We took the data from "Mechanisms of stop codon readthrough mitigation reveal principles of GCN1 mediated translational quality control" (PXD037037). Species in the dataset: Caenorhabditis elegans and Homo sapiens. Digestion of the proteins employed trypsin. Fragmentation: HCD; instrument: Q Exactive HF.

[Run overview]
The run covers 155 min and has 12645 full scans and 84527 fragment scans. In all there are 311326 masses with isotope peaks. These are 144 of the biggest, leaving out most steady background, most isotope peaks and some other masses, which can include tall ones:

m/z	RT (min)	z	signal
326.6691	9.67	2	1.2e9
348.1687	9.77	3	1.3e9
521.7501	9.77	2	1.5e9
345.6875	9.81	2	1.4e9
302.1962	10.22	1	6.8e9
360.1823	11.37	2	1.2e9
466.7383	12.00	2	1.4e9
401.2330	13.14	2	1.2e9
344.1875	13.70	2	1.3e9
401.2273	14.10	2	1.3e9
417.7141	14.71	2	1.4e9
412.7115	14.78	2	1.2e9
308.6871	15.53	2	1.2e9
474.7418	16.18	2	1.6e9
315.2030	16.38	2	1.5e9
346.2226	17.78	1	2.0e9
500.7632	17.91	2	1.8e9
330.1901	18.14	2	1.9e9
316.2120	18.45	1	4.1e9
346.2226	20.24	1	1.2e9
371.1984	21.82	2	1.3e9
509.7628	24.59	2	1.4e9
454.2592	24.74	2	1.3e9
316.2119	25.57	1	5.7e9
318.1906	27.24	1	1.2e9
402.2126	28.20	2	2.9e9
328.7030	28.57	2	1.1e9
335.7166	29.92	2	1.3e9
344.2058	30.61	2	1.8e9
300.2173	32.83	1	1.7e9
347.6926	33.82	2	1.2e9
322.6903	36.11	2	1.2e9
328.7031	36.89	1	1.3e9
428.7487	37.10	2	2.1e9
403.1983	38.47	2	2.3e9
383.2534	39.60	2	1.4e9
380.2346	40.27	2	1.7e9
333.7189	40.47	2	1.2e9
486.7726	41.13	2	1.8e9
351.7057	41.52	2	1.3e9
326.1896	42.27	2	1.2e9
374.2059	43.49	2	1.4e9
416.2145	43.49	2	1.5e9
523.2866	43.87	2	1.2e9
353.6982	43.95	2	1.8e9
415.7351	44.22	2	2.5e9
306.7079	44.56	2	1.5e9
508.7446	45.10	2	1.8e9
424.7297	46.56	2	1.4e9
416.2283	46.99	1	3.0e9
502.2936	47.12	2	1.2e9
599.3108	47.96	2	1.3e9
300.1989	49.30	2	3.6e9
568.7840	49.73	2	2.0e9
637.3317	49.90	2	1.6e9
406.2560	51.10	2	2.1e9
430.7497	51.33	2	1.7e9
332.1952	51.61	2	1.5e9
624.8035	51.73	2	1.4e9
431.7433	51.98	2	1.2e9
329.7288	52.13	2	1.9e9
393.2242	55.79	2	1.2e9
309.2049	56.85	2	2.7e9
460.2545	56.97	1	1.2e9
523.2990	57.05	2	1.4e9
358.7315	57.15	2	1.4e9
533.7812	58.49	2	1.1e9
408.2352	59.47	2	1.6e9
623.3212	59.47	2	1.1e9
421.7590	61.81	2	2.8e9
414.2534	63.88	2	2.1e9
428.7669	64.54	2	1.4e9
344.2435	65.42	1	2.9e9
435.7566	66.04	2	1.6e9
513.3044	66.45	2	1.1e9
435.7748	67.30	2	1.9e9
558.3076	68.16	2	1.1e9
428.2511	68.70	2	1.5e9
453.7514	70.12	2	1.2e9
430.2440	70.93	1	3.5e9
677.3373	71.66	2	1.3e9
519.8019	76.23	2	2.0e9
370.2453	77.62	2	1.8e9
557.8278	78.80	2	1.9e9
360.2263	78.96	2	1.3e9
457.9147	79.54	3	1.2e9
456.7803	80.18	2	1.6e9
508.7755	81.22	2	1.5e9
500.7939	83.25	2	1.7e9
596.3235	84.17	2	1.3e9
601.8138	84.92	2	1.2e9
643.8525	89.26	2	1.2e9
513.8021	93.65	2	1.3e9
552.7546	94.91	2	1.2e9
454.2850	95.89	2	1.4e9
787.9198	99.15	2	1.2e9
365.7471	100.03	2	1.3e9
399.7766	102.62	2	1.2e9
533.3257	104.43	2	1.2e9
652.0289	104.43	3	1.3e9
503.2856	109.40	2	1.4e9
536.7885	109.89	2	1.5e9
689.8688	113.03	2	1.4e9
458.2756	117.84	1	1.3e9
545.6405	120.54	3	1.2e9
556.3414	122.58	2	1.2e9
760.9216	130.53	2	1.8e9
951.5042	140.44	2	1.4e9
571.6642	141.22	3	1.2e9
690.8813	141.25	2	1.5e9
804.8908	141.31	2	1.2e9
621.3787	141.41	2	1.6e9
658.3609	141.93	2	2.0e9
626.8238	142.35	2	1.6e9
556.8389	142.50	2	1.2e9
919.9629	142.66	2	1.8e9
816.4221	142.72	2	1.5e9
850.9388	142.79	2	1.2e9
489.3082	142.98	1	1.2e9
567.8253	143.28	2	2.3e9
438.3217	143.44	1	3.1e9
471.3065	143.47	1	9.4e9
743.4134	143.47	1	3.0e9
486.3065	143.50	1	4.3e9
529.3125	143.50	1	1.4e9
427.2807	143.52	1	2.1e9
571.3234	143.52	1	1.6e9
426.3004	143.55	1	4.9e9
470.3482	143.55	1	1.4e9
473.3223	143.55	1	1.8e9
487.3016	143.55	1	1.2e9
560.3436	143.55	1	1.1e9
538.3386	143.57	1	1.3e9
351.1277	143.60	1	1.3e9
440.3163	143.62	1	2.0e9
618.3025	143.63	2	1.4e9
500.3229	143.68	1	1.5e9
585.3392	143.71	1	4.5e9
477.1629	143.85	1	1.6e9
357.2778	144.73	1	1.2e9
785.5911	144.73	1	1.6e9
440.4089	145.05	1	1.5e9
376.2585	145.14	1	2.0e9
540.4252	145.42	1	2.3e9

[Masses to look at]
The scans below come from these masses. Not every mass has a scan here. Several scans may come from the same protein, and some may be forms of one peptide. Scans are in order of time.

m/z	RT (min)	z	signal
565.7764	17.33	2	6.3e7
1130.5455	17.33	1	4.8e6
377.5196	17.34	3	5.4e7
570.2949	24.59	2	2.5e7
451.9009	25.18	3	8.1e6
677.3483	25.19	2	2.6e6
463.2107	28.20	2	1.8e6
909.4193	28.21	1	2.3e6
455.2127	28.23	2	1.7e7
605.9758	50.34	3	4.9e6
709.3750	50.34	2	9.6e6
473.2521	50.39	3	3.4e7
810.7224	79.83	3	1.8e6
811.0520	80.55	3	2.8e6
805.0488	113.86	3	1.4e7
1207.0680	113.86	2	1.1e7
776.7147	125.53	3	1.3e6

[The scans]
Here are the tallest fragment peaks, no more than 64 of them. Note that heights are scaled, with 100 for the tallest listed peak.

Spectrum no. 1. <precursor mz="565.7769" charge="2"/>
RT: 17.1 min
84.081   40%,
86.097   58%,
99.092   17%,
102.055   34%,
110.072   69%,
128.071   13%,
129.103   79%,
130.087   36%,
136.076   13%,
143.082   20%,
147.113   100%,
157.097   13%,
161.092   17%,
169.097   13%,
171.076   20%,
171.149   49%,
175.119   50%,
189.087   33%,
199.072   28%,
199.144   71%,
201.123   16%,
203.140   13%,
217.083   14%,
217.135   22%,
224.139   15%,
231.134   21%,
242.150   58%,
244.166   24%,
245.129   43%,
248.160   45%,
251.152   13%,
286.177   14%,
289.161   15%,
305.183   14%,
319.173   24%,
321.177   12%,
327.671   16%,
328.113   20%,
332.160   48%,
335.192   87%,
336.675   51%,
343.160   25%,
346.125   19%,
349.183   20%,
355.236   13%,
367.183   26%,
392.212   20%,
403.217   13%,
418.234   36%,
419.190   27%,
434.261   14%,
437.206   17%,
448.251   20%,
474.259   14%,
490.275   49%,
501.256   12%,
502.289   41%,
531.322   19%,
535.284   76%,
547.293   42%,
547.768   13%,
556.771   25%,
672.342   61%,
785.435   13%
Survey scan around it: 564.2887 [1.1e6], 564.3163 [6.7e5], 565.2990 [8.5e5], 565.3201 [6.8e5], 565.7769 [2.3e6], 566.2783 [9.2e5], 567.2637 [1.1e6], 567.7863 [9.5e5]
Explained peaks: 175.119 [y1], 349.183 [y3], 448.251 [y4], 535.284 [y5], 672.342 [y6], 336.675 [y6++], 785.435 [y7], 501.256 [y9++], 217.083 [b2], 346.125 [b3], 332.160 [y3-NH3], 327.671 [y6-H2O++], 199.072 [b2-H2O], 328.113 [b3-H2O], 102.055 [a1], 189.087 [a2], 556.771 [precursor-H2O++], 86.097 [Imm-L/I], 110.072 [Imm-H]
Putative peptide: ESELHSVSSR
Confidence: 99%
Source protein: Myosin-4 (unc-54, P02566)

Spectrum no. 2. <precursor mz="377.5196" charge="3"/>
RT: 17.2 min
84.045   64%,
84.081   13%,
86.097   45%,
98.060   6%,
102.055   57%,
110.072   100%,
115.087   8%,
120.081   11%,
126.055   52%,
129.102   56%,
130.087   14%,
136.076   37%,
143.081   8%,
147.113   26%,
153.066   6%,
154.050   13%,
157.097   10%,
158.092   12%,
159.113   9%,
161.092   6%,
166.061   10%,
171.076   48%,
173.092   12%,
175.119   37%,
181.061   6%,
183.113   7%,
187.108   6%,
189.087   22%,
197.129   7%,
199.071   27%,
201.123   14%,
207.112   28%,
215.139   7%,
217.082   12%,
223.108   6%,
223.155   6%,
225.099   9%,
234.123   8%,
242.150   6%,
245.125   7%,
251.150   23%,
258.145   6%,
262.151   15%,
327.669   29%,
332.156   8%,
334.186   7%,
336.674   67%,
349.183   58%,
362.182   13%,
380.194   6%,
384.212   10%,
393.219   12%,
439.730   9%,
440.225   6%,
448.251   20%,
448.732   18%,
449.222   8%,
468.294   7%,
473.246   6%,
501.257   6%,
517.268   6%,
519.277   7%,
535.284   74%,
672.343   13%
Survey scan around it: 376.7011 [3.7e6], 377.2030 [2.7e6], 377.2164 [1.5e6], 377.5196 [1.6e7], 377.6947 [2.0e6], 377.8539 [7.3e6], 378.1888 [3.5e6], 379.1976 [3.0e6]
The same neutral mass as scan 1, at another charge and at about the same time. The peaks in common include that scan's b2, y1, y3, y4, y5, y6, y6++ and y9++.
Explained peaks: 175.119 [y1], 262.151 [y2], 349.183 [y3], 448.251 [y4], 535.284 [y5], 672.343 [y6], 336.674 [y6++], 393.219 [y7++], 501.257 [y9++], 217.082 [b2], 158.092 [y1-NH3], 245.125 [y2-NH3], 332.156 [y3-NH3], 517.268 [y5-H2O], 327.669 [y6-H2O++], 384.212 [y7-H2O++], 448.732 [y8-H2O++], 449.222 [y8-NH3++], 199.071 [b2-H2O], 102.055 [a1], 189.087 [a2], 159.113 [internal-SV-CO], 187.108 [internal-SV], 223.155 [internal-LH-CO], 225.099 [internal-HS], 251.150 [internal-LH], 362.182 [internal-ELH-H2O], 380.194 [internal-ELH], 84.045 [Imm-E-H2O], 86.097 [Imm-L/I], 110.072 [Imm-H]
Putative peptide: ESELHSVSSR
Confidence: 99%
Source protein: Myosin-4 (unc-54, P02566)

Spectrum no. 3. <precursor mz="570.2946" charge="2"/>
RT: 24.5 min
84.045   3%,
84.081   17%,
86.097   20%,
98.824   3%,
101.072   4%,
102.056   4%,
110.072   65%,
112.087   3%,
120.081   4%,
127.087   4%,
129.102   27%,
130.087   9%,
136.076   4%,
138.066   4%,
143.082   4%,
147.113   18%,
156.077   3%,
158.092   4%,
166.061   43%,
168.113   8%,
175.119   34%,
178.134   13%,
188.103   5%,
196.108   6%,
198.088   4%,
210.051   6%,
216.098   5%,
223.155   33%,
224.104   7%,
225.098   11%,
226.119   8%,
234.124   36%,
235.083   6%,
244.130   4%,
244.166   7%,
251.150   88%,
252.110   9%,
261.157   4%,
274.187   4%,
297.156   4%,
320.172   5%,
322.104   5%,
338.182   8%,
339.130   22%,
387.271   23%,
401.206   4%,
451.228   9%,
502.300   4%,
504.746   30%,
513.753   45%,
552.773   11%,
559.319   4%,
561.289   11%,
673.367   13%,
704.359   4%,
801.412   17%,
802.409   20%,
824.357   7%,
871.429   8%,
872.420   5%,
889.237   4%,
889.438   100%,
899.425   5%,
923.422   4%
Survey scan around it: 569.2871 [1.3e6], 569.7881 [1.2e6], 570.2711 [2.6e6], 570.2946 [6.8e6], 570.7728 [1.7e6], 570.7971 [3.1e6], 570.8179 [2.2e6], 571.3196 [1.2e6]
Explained peaks: 175.119 [y1], 274.187 [y2], 387.271 [y3], 502.300 [y4], 559.319 [y5], 673.367 [y6], 802.409 [y7], 889.438 [y8], 513.753 [y9++], 251.150 [b2], 338.182 [b3], 158.092 [y1-NH3], 871.429 [y8-H2O], 504.746 [y9-H2O++], 320.172 [b3-H2O], 223.155 [a2], 561.289 [precursor-H2O++], 225.098 [internal-HS], 84.045 [Imm-E-H2O], 86.097 [Imm-L/I], 102.056 [Imm-E], 110.072 [Imm-H], 112.087 [Imm-R-NH3]
Putative peptide: LHSENGDLVR
Confidence: 99%
Source protein: Myosin-4 (unc-54, P02566)

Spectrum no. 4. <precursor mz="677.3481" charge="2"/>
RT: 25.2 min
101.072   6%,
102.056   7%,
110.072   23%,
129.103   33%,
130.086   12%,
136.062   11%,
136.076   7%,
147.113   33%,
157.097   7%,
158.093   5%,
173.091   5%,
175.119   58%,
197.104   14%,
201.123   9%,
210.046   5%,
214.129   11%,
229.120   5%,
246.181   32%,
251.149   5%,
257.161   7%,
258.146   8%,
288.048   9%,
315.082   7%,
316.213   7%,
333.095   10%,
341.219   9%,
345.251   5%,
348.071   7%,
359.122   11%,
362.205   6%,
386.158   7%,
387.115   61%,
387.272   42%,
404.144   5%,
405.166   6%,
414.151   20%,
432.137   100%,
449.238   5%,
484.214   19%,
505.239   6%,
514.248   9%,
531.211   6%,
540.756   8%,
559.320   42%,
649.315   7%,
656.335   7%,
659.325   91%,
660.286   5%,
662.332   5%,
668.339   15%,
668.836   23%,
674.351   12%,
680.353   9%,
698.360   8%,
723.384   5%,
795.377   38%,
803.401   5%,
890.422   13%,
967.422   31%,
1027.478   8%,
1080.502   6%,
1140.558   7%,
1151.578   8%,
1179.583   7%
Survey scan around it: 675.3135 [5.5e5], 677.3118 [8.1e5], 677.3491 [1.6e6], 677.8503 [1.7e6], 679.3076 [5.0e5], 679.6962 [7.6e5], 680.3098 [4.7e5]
Relative to scan 3, this peptide measures about 214.11 Da heavier. Recurring here: that scan's y1, y3 and y5.
Explained peaks: 175.119 [y1], 387.272 [y3], 559.320 [y5], 674.351 [y6], 803.401 [y7], 890.422 [y8], 1027.478 [y9], 514.248 [y9++], 1140.558 [y10], 214.129 [b2], 680.353 [b6], 795.377 [b7], 967.422 [b9], 484.214 [b9++], 1080.502 [b10], 540.756 [b10++], 1179.583 [b11], 158.093 [y1-NH3], 257.161 [y2-NH3], 656.335 [y6-H2O], 505.239 [y9-H2O++], 197.104 [b2-NH3], 662.332 [b6-H2O], 1151.578 [a11], 668.339 [precursor-H2O++], 668.836 [precursor-NH3++], 201.123 [internal-DL-CO], 229.120 [internal-DL], 251.149 [internal-LH], 102.056 [Imm-E], 110.072 [Imm-H]
Putative peptide: GRLHSEN(deam)GDLVR
Confidence: 99%
Source protein: Myosin-4 (unc-54, P02566)

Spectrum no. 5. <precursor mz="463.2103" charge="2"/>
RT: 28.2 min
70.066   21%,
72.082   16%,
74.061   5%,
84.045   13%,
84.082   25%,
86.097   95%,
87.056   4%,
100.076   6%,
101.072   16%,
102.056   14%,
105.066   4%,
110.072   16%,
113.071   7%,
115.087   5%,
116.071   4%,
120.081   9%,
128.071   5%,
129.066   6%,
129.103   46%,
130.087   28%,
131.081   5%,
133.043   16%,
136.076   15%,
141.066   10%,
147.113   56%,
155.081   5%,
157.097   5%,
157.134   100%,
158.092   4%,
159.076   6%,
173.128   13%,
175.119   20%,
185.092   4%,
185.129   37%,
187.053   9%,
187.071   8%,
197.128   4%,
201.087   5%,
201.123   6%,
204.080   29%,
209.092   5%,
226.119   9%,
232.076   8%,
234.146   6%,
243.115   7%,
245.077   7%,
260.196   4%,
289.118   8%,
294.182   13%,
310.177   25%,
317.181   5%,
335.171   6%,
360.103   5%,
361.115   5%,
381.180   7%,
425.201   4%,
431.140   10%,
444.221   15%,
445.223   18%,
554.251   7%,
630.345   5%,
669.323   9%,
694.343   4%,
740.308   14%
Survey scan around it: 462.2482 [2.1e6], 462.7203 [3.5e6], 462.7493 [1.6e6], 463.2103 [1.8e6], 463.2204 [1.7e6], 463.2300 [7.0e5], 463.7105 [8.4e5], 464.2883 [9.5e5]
Explained peaks: 147.113 [y1], 234.146 [y2], 381.180 [y3], 694.343 [y6], 232.076 [b2], 361.115 [b3], 129.103 [y1-H2O], 130.087 [y1-NH3], 317.181 [y3-CH4SO], 630.345 [y6-CH4SO], 133.043 [a1], 204.080 [a2], 84.045 [Imm-E-H2O], 84.082 [Imm-K-NH3], 86.097 [Imm-L/I], 102.056 [Imm-E]
Putative peptide: C(cam)AEAIM(ox)SK
Confidence: 99%
Source protein: Myosin-4 (unc-54, P02566)

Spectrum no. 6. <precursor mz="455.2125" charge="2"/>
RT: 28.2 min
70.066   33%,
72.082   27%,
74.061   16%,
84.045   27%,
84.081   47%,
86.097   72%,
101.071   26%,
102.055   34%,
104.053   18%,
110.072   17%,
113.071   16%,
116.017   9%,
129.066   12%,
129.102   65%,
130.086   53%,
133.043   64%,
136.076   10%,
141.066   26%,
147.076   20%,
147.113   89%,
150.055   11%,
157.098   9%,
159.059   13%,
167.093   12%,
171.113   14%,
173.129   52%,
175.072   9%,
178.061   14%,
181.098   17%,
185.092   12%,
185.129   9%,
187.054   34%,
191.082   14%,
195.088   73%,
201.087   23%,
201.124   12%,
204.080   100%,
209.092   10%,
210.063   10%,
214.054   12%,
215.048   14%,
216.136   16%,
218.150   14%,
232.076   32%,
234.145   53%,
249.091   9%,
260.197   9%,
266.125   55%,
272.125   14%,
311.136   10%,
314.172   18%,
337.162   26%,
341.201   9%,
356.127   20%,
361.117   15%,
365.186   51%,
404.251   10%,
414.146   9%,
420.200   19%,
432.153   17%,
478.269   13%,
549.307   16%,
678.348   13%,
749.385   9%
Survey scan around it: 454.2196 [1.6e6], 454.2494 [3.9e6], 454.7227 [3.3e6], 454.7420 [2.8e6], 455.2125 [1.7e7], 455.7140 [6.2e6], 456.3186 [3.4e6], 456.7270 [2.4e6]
Compared with scan 5, the neutral mass is about 16.00 Da lighter. Shared peaks include scan 5's b2, b3, y1 and y2. Moved by the same mass: that scan's y3 to 365.186, y6 to 678.348.
Explained peaks: 147.113 [y1], 234.145 [y2], 365.186 [y3], 478.269 [y4], 549.307 [y5], 678.348 [y6], 749.385 [y7], 232.076 [b2], 361.117 [b3], 432.153 [b4], 129.102 [y1-H2O], 130.086 [y1-NH3], 216.136 [y2-H2O], 414.146 [b4-H2O], 133.043 [a1], 204.080 [a2], 272.125 [internal-AEA], 314.172 [internal-EAI], 84.045 [Imm-E-H2O], 84.081 [Imm-K-NH3], 86.097 [Imm-L/I], 102.055 [Imm-E], 104.053 [Imm-M]
Putative peptide: C(cam)AEAIMSK
Confidence: 99%
Source protein: Myosin-4 (unc-54, P02566)

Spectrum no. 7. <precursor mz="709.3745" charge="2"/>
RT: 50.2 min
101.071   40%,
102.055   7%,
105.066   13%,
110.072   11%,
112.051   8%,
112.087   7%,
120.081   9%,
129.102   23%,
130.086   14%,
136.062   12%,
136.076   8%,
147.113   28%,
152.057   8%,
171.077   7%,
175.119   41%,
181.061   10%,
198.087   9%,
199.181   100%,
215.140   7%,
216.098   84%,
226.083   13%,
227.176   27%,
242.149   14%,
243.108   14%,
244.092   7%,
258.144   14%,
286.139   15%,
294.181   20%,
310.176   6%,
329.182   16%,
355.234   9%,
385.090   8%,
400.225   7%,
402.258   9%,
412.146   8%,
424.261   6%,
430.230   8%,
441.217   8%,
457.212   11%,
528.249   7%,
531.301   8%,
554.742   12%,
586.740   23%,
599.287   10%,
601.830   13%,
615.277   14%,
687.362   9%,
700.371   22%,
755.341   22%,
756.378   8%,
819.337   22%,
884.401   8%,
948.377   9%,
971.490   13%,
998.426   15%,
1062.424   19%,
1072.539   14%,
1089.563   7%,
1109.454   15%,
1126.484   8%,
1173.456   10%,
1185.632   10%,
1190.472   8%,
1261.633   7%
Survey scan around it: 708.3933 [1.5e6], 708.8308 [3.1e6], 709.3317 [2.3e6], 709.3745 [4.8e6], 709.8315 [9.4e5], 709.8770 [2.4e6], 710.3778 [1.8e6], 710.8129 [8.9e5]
Explained peaks: 175.119 [y1], 402.258 [y3], 531.301 [y4], 1089.563 [y9], 601.830 [y10++], 216.098 [b2], 329.182 [b3], 430.230 [b4], 971.490 [y8-NH3], 1072.539 [y9-NH3], 1185.632 [y10-NH3], 198.087 [b2-H2O], 700.371 [precursor-H2O++], 101.071 [Imm-Q], 102.055 [Imm-E], 112.087 [Imm-R-NH3]
Putative peptide: SQLTSQLEEARR
Confidence: 99%
Source protein: Myosin-4 (unc-54, P02566)

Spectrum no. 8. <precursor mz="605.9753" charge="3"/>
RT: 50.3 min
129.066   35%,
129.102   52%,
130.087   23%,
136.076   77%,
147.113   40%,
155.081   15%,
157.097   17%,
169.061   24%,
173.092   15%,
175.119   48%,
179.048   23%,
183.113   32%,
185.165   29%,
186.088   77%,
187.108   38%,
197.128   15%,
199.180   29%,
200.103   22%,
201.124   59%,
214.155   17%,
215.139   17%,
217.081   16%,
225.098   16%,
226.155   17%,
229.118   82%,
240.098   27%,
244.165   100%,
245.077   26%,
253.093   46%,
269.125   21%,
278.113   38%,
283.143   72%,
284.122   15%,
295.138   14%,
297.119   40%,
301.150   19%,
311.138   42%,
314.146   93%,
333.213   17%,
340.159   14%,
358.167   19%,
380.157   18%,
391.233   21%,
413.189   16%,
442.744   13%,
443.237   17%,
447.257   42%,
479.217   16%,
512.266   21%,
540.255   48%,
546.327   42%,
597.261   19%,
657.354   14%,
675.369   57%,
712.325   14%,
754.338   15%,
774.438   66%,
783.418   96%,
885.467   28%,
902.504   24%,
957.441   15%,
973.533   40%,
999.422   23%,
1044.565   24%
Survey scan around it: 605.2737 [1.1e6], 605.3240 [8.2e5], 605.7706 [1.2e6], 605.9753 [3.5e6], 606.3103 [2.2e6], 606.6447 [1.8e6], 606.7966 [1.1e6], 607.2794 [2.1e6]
Explained peaks: 147.113 [y1], 333.213 [y2], 447.257 [y3], 546.327 [y4], 675.369 [y5], 774.438 [y6], 902.504 [y7], 973.533 [y8], 1044.565 [y9], 229.118 [b2], 358.167 [b3], 129.102 [y1-H2O], 130.087 [y1-NH3], 657.354 [y5-H2O], 885.467 [y7-NH3], 442.744 [y7-H2O++], 443.237 [y7-NH3++], 754.338 [b8-H2O], 201.124 [a2], 186.088 [internal-GGA], 301.150 [internal-GATA], 314.146 [internal-QGGA]
Putative peptide: LDEQGGATAAQVEVNK(cm)K
Confidence: 75%
Source protein: Myosin-4 (unc-54, P02566), if the peptide is right

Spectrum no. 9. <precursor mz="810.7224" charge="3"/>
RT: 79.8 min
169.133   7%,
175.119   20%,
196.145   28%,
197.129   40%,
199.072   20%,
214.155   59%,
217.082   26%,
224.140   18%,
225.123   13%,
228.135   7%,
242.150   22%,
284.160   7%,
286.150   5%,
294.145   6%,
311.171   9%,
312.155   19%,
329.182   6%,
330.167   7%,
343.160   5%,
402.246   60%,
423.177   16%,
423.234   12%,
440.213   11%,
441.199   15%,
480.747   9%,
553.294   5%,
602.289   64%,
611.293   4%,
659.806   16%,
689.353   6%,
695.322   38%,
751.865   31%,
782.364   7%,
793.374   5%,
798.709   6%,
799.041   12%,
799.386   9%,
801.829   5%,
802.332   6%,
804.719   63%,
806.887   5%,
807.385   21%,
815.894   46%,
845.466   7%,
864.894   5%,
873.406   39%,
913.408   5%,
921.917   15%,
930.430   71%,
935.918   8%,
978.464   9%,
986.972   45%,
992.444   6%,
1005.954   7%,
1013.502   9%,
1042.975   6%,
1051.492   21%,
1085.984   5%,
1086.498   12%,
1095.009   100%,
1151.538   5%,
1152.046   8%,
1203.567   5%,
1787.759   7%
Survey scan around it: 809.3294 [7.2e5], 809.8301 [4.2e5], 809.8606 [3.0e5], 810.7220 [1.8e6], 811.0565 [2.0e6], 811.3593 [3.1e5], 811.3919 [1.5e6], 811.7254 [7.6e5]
Explained peaks: 175.119 [y1], 402.246 [y3], 689.353 [y6], 845.466 [y7], 423.234 [y7++], 480.747 [y8++], 1203.567 [y10], 602.289 [y10++], 659.806 [y11++], 695.322 [y12++], 751.865 [y13++], 815.894 [y14++], 873.406 [y15++], 930.430 [y16++], 986.972 [y17++], 1051.492 [y18++], 1095.009 [y19++], 242.150 [b2], 329.182 [b3], 286.150 [y2-NH3], 806.887 [y14-H2O++], 807.385 [y14-NH3++], 864.894 [y15-NH3++], 978.464 [y17-NH3++], 1042.975 [y18-NH3++], 1086.498 [y19-NH3++], 224.140 [b2-H2O], 225.123 [b2-NH3], 311.171 [b3-H2O], 312.155 [b3-NH3], 440.213 [b4-H2O], 441.199 [b4-NH3], 553.294 [b5-H2O], 782.364 [b7-H2O], 913.408 [b16-NH3++], 1005.954 [b18-H2O++], 214.155 [a2], 804.719 [precursor-H2O+++], 199.072 [internal-SE-H2O], 217.082 [internal-SE], 228.135 [internal-LN], 330.167 [internal-LSE], 343.160 [internal-LND]
Putative peptide: QLSELNDQLADNEDRTADVQR
Confidence: 99%
Source protein: Myosin-4 (unc-54, P02566)

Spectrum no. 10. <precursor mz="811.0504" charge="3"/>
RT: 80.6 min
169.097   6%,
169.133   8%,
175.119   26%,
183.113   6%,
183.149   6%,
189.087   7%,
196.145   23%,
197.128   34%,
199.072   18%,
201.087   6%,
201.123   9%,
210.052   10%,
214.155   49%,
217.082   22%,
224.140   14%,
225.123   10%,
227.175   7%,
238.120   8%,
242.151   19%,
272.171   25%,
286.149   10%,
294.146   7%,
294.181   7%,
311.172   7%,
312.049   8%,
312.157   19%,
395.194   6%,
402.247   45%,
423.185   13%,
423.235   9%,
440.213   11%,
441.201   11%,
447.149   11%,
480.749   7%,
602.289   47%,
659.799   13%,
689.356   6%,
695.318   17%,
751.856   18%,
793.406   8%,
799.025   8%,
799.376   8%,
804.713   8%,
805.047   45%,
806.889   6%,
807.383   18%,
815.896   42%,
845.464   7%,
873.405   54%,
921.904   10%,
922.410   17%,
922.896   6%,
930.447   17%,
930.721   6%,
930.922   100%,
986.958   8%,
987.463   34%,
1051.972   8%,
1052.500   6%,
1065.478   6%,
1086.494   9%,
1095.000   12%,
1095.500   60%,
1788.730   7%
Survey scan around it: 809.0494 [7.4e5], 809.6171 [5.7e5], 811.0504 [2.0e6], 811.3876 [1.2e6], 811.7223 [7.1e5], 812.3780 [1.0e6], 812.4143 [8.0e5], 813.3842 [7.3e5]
Relative to scan 9, the neutral mass is about 0.98 Da heavier. The peaks in common include that scan's y7++, y8++, y10++, y11++, y12++, y13++, y14++ and y15++. Moved by the same mass, divided by the ion's charge: scan 9's y16++ to 930.922, y17++ to 987.463, y18++ to 1051.972, y19++ to 1095.500.
Explained peaks: 175.119 [y1], 402.247 [y3], 689.356 [y6], 845.464 [y7], 423.235 [y7++], 480.749 [y8++], 602.289 [y10++], 659.799 [y11++], 695.318 [y12++], 751.856 [y13++], 815.896 [y14++], 873.405 [y15++], 930.922 [y16++], 987.463 [y17++], 1051.972 [y18++], 1095.500 [y19++], 242.151 [b2], 922.410 [b16++], 286.149 [y2-NH3], 806.889 [y14-H2O++], 807.383 [y14-NH3++], 921.904 [y16-H2O++], 1086.494 [y19-H2O++], 224.140 [b2-H2O], 225.123 [b2-NH3], 311.172 [b3-H2O], 312.157 [b3-NH3], 440.213 [b4-H2O], 441.201 [b4-NH3], 214.155 [a2], 805.047 [precursor-H2O+++], 183.113 [internal-LS-H2O], 189.087 [internal-SE-CO], 199.072 [internal-SE-H2O], 201.123 [internal-LS], 217.082 [internal-SE]
Putative peptide: QLSELN(deam)DQLADNEDRTADVQR
Confidence: 99%
Source protein: Myosin-4 (unc-54, P02566)

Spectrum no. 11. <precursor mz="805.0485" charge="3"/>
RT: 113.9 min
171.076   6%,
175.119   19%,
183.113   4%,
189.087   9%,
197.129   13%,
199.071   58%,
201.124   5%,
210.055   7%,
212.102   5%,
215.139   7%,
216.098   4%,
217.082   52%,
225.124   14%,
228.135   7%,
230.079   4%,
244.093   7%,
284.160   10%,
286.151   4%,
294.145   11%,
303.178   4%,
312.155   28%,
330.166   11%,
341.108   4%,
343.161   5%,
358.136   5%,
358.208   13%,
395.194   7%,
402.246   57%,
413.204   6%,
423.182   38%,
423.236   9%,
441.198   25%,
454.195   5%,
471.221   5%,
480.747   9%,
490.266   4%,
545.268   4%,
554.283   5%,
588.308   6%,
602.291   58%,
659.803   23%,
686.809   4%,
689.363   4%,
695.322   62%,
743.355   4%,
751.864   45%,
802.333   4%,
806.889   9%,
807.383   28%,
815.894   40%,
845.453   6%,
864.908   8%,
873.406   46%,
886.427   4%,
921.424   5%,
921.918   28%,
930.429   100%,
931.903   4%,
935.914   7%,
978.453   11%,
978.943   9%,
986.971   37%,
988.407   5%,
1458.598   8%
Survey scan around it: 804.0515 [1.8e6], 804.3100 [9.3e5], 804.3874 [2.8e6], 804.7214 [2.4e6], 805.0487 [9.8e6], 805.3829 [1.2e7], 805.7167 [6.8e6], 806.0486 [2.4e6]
Compared with scan 9, the neutral mass is about 17.02 Da lighter. Recurring here: scan 9's y10++, y11++, y12++, y13++, y14++, y15++, y16++ and y17++. Shifted by that mass: that scan's b2 to 225.124, b3 to 312.155.
Explained peaks: 175.119 [y1], 303.178 [y2], 402.246 [y3], 588.308 [y5], 689.363 [y6], 845.453 [y7], 423.236 [y7++], 480.747 [y8++], 545.268 [y9++], 602.291 [y10++], 659.803 [y11++], 695.322 [y12++], 751.864 [y13++], 815.894 [y14++], 873.406 [y15++], 930.429 [y16++], 986.971 [y17++], 225.124 [b2], 312.155 [b3], 441.198 [b4], 554.283 [b5], 286.151 [y2-NH3], 686.809 [y12-NH3++], 743.355 [y13-NH3++], 806.889 [y14-H2O++], 807.383 [y14-NH3++], 921.424 [y16-H2O++], 921.918 [y16-NH3++], 978.453 [y17-NH3++], 294.145 [b3-H2O], 197.129 [a2], 284.160 [a3], 413.204 [a4], 183.113 [internal-LS-H2O], 189.087 [internal-SE-CO], 199.071 [internal-SE-H2O], 201.124 [internal-LS], 216.098 [internal-DQ-CO], 217.082 [internal-SE], 228.135 [internal-LN], 230.079 [internal-ND], 244.093 [internal-DQ], 330.166 [internal-LSE], 343.161 [internal-LND], 358.136 [internal-NDQ], 471.221 [internal-LNDQ]
Putative peptide: (pyro)-QLSELNDQLADNEDRTADVQR
Confidence: 99%
Source protein: Myosin-4 (unc-54, P02566)

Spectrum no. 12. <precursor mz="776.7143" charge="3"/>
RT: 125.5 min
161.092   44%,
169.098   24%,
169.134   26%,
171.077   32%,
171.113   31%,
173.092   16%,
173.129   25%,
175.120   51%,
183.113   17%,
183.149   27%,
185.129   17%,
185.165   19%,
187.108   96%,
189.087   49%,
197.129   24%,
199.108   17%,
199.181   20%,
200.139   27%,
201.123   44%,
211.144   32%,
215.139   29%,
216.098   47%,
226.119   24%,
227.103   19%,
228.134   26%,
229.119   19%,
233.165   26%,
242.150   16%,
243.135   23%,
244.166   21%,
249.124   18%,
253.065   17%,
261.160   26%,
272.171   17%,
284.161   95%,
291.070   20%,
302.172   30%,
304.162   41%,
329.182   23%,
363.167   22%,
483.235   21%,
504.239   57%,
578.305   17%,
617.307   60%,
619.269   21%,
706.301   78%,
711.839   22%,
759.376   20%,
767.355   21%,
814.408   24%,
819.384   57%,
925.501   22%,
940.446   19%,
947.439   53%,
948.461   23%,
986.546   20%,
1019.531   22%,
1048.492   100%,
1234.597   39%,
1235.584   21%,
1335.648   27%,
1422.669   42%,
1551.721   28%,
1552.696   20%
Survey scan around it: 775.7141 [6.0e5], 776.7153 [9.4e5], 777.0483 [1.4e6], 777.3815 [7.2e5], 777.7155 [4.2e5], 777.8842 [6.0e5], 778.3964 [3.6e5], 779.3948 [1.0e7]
Explained peaks: 175.120 [y1], 304.162 [y2], 504.239 [y4], 619.269 [y5], 706.301 [y6], 819.384 [y7], 947.439 [y8], 1048.492 [y9], 1234.597 [y10], 1335.648 [y11], 1422.669 [y12], 711.839 [y12++], 1551.721 [y13], 940.446 [y16++], 189.087 [b2], 302.172 [b3], 948.461 [b17++], 767.355 [y13-H2O++], 171.077 [b2-H2O], 284.161 [b3-H2O], 161.092 [a2], 173.129 [internal-SL-CO], 183.113 [internal-SL-H2O], 200.139 [internal-NL-CO], 201.123 [internal-SL], 215.139 [internal-LE-CO], 216.098 [internal-TN], 228.134 [internal-NL], 233.165 [internal-LF-CO], 242.150 [internal-QL], 243.135 [internal-LE], 249.124 [internal-FT], 261.160 [internal-LF], 329.182 [internal-TNL], 363.167 [internal-FTN]
Putative peptide: TSLFTNLESTK(cm)TQLSDAEER
Confidence: 75%
Source protein: Myosin-4 (unc-54, P02566), if the peptide is right

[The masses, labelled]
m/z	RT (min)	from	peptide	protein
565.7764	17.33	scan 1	ESELHSVSSR	unc-54
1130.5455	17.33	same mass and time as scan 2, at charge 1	ESELHSVSSR	unc-54
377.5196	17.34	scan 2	ESELHSVSSR	unc-54
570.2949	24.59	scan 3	LHSENGDLVR	unc-54
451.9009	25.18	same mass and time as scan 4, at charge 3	GRLHSEN(deam)GDLVR	unc-54
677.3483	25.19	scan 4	GRLHSEN(deam)GDLVR	unc-54
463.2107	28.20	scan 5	C(cam)AEAIM(ox)SK	unc-54
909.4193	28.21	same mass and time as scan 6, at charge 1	C(cam)AEAIMSK	unc-54
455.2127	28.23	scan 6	C(cam)AEAIMSK	unc-54
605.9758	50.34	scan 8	LDEQGGATAAQVEVNK(cm)K (uncertain)	unc-54, if the peptide is right
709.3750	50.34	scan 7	SQLTSQLEEARR	unc-54
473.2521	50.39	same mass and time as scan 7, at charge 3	SQLTSQLEEARR	unc-54
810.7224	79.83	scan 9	QLSELNDQLADNEDRTADVQR	unc-54
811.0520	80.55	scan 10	QLSELN(deam)DQLADNEDRTADVQR	unc-54
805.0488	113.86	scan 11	(pyro)-QLSELNDQLADNEDRTADVQR	unc-54
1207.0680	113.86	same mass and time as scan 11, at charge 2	(pyro)-QLSELNDQLADNEDRTADVQR	unc-54
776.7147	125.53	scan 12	TSLFTNLESTK(cm)TQLSDAEER (uncertain)	unc-54, if the peptide is right

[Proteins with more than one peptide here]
- Scans 1, 2, 3, 4, 5, 6, 7, 9, 10 and 11: 6 peptides of Myosin-4 (unc-54, P02566). These scans cover residues 746-753, 927-947, 1093-1102, 1287-1298 and 1315-1326 of its 1963 residues. Scans 8 and 12 may belong here too.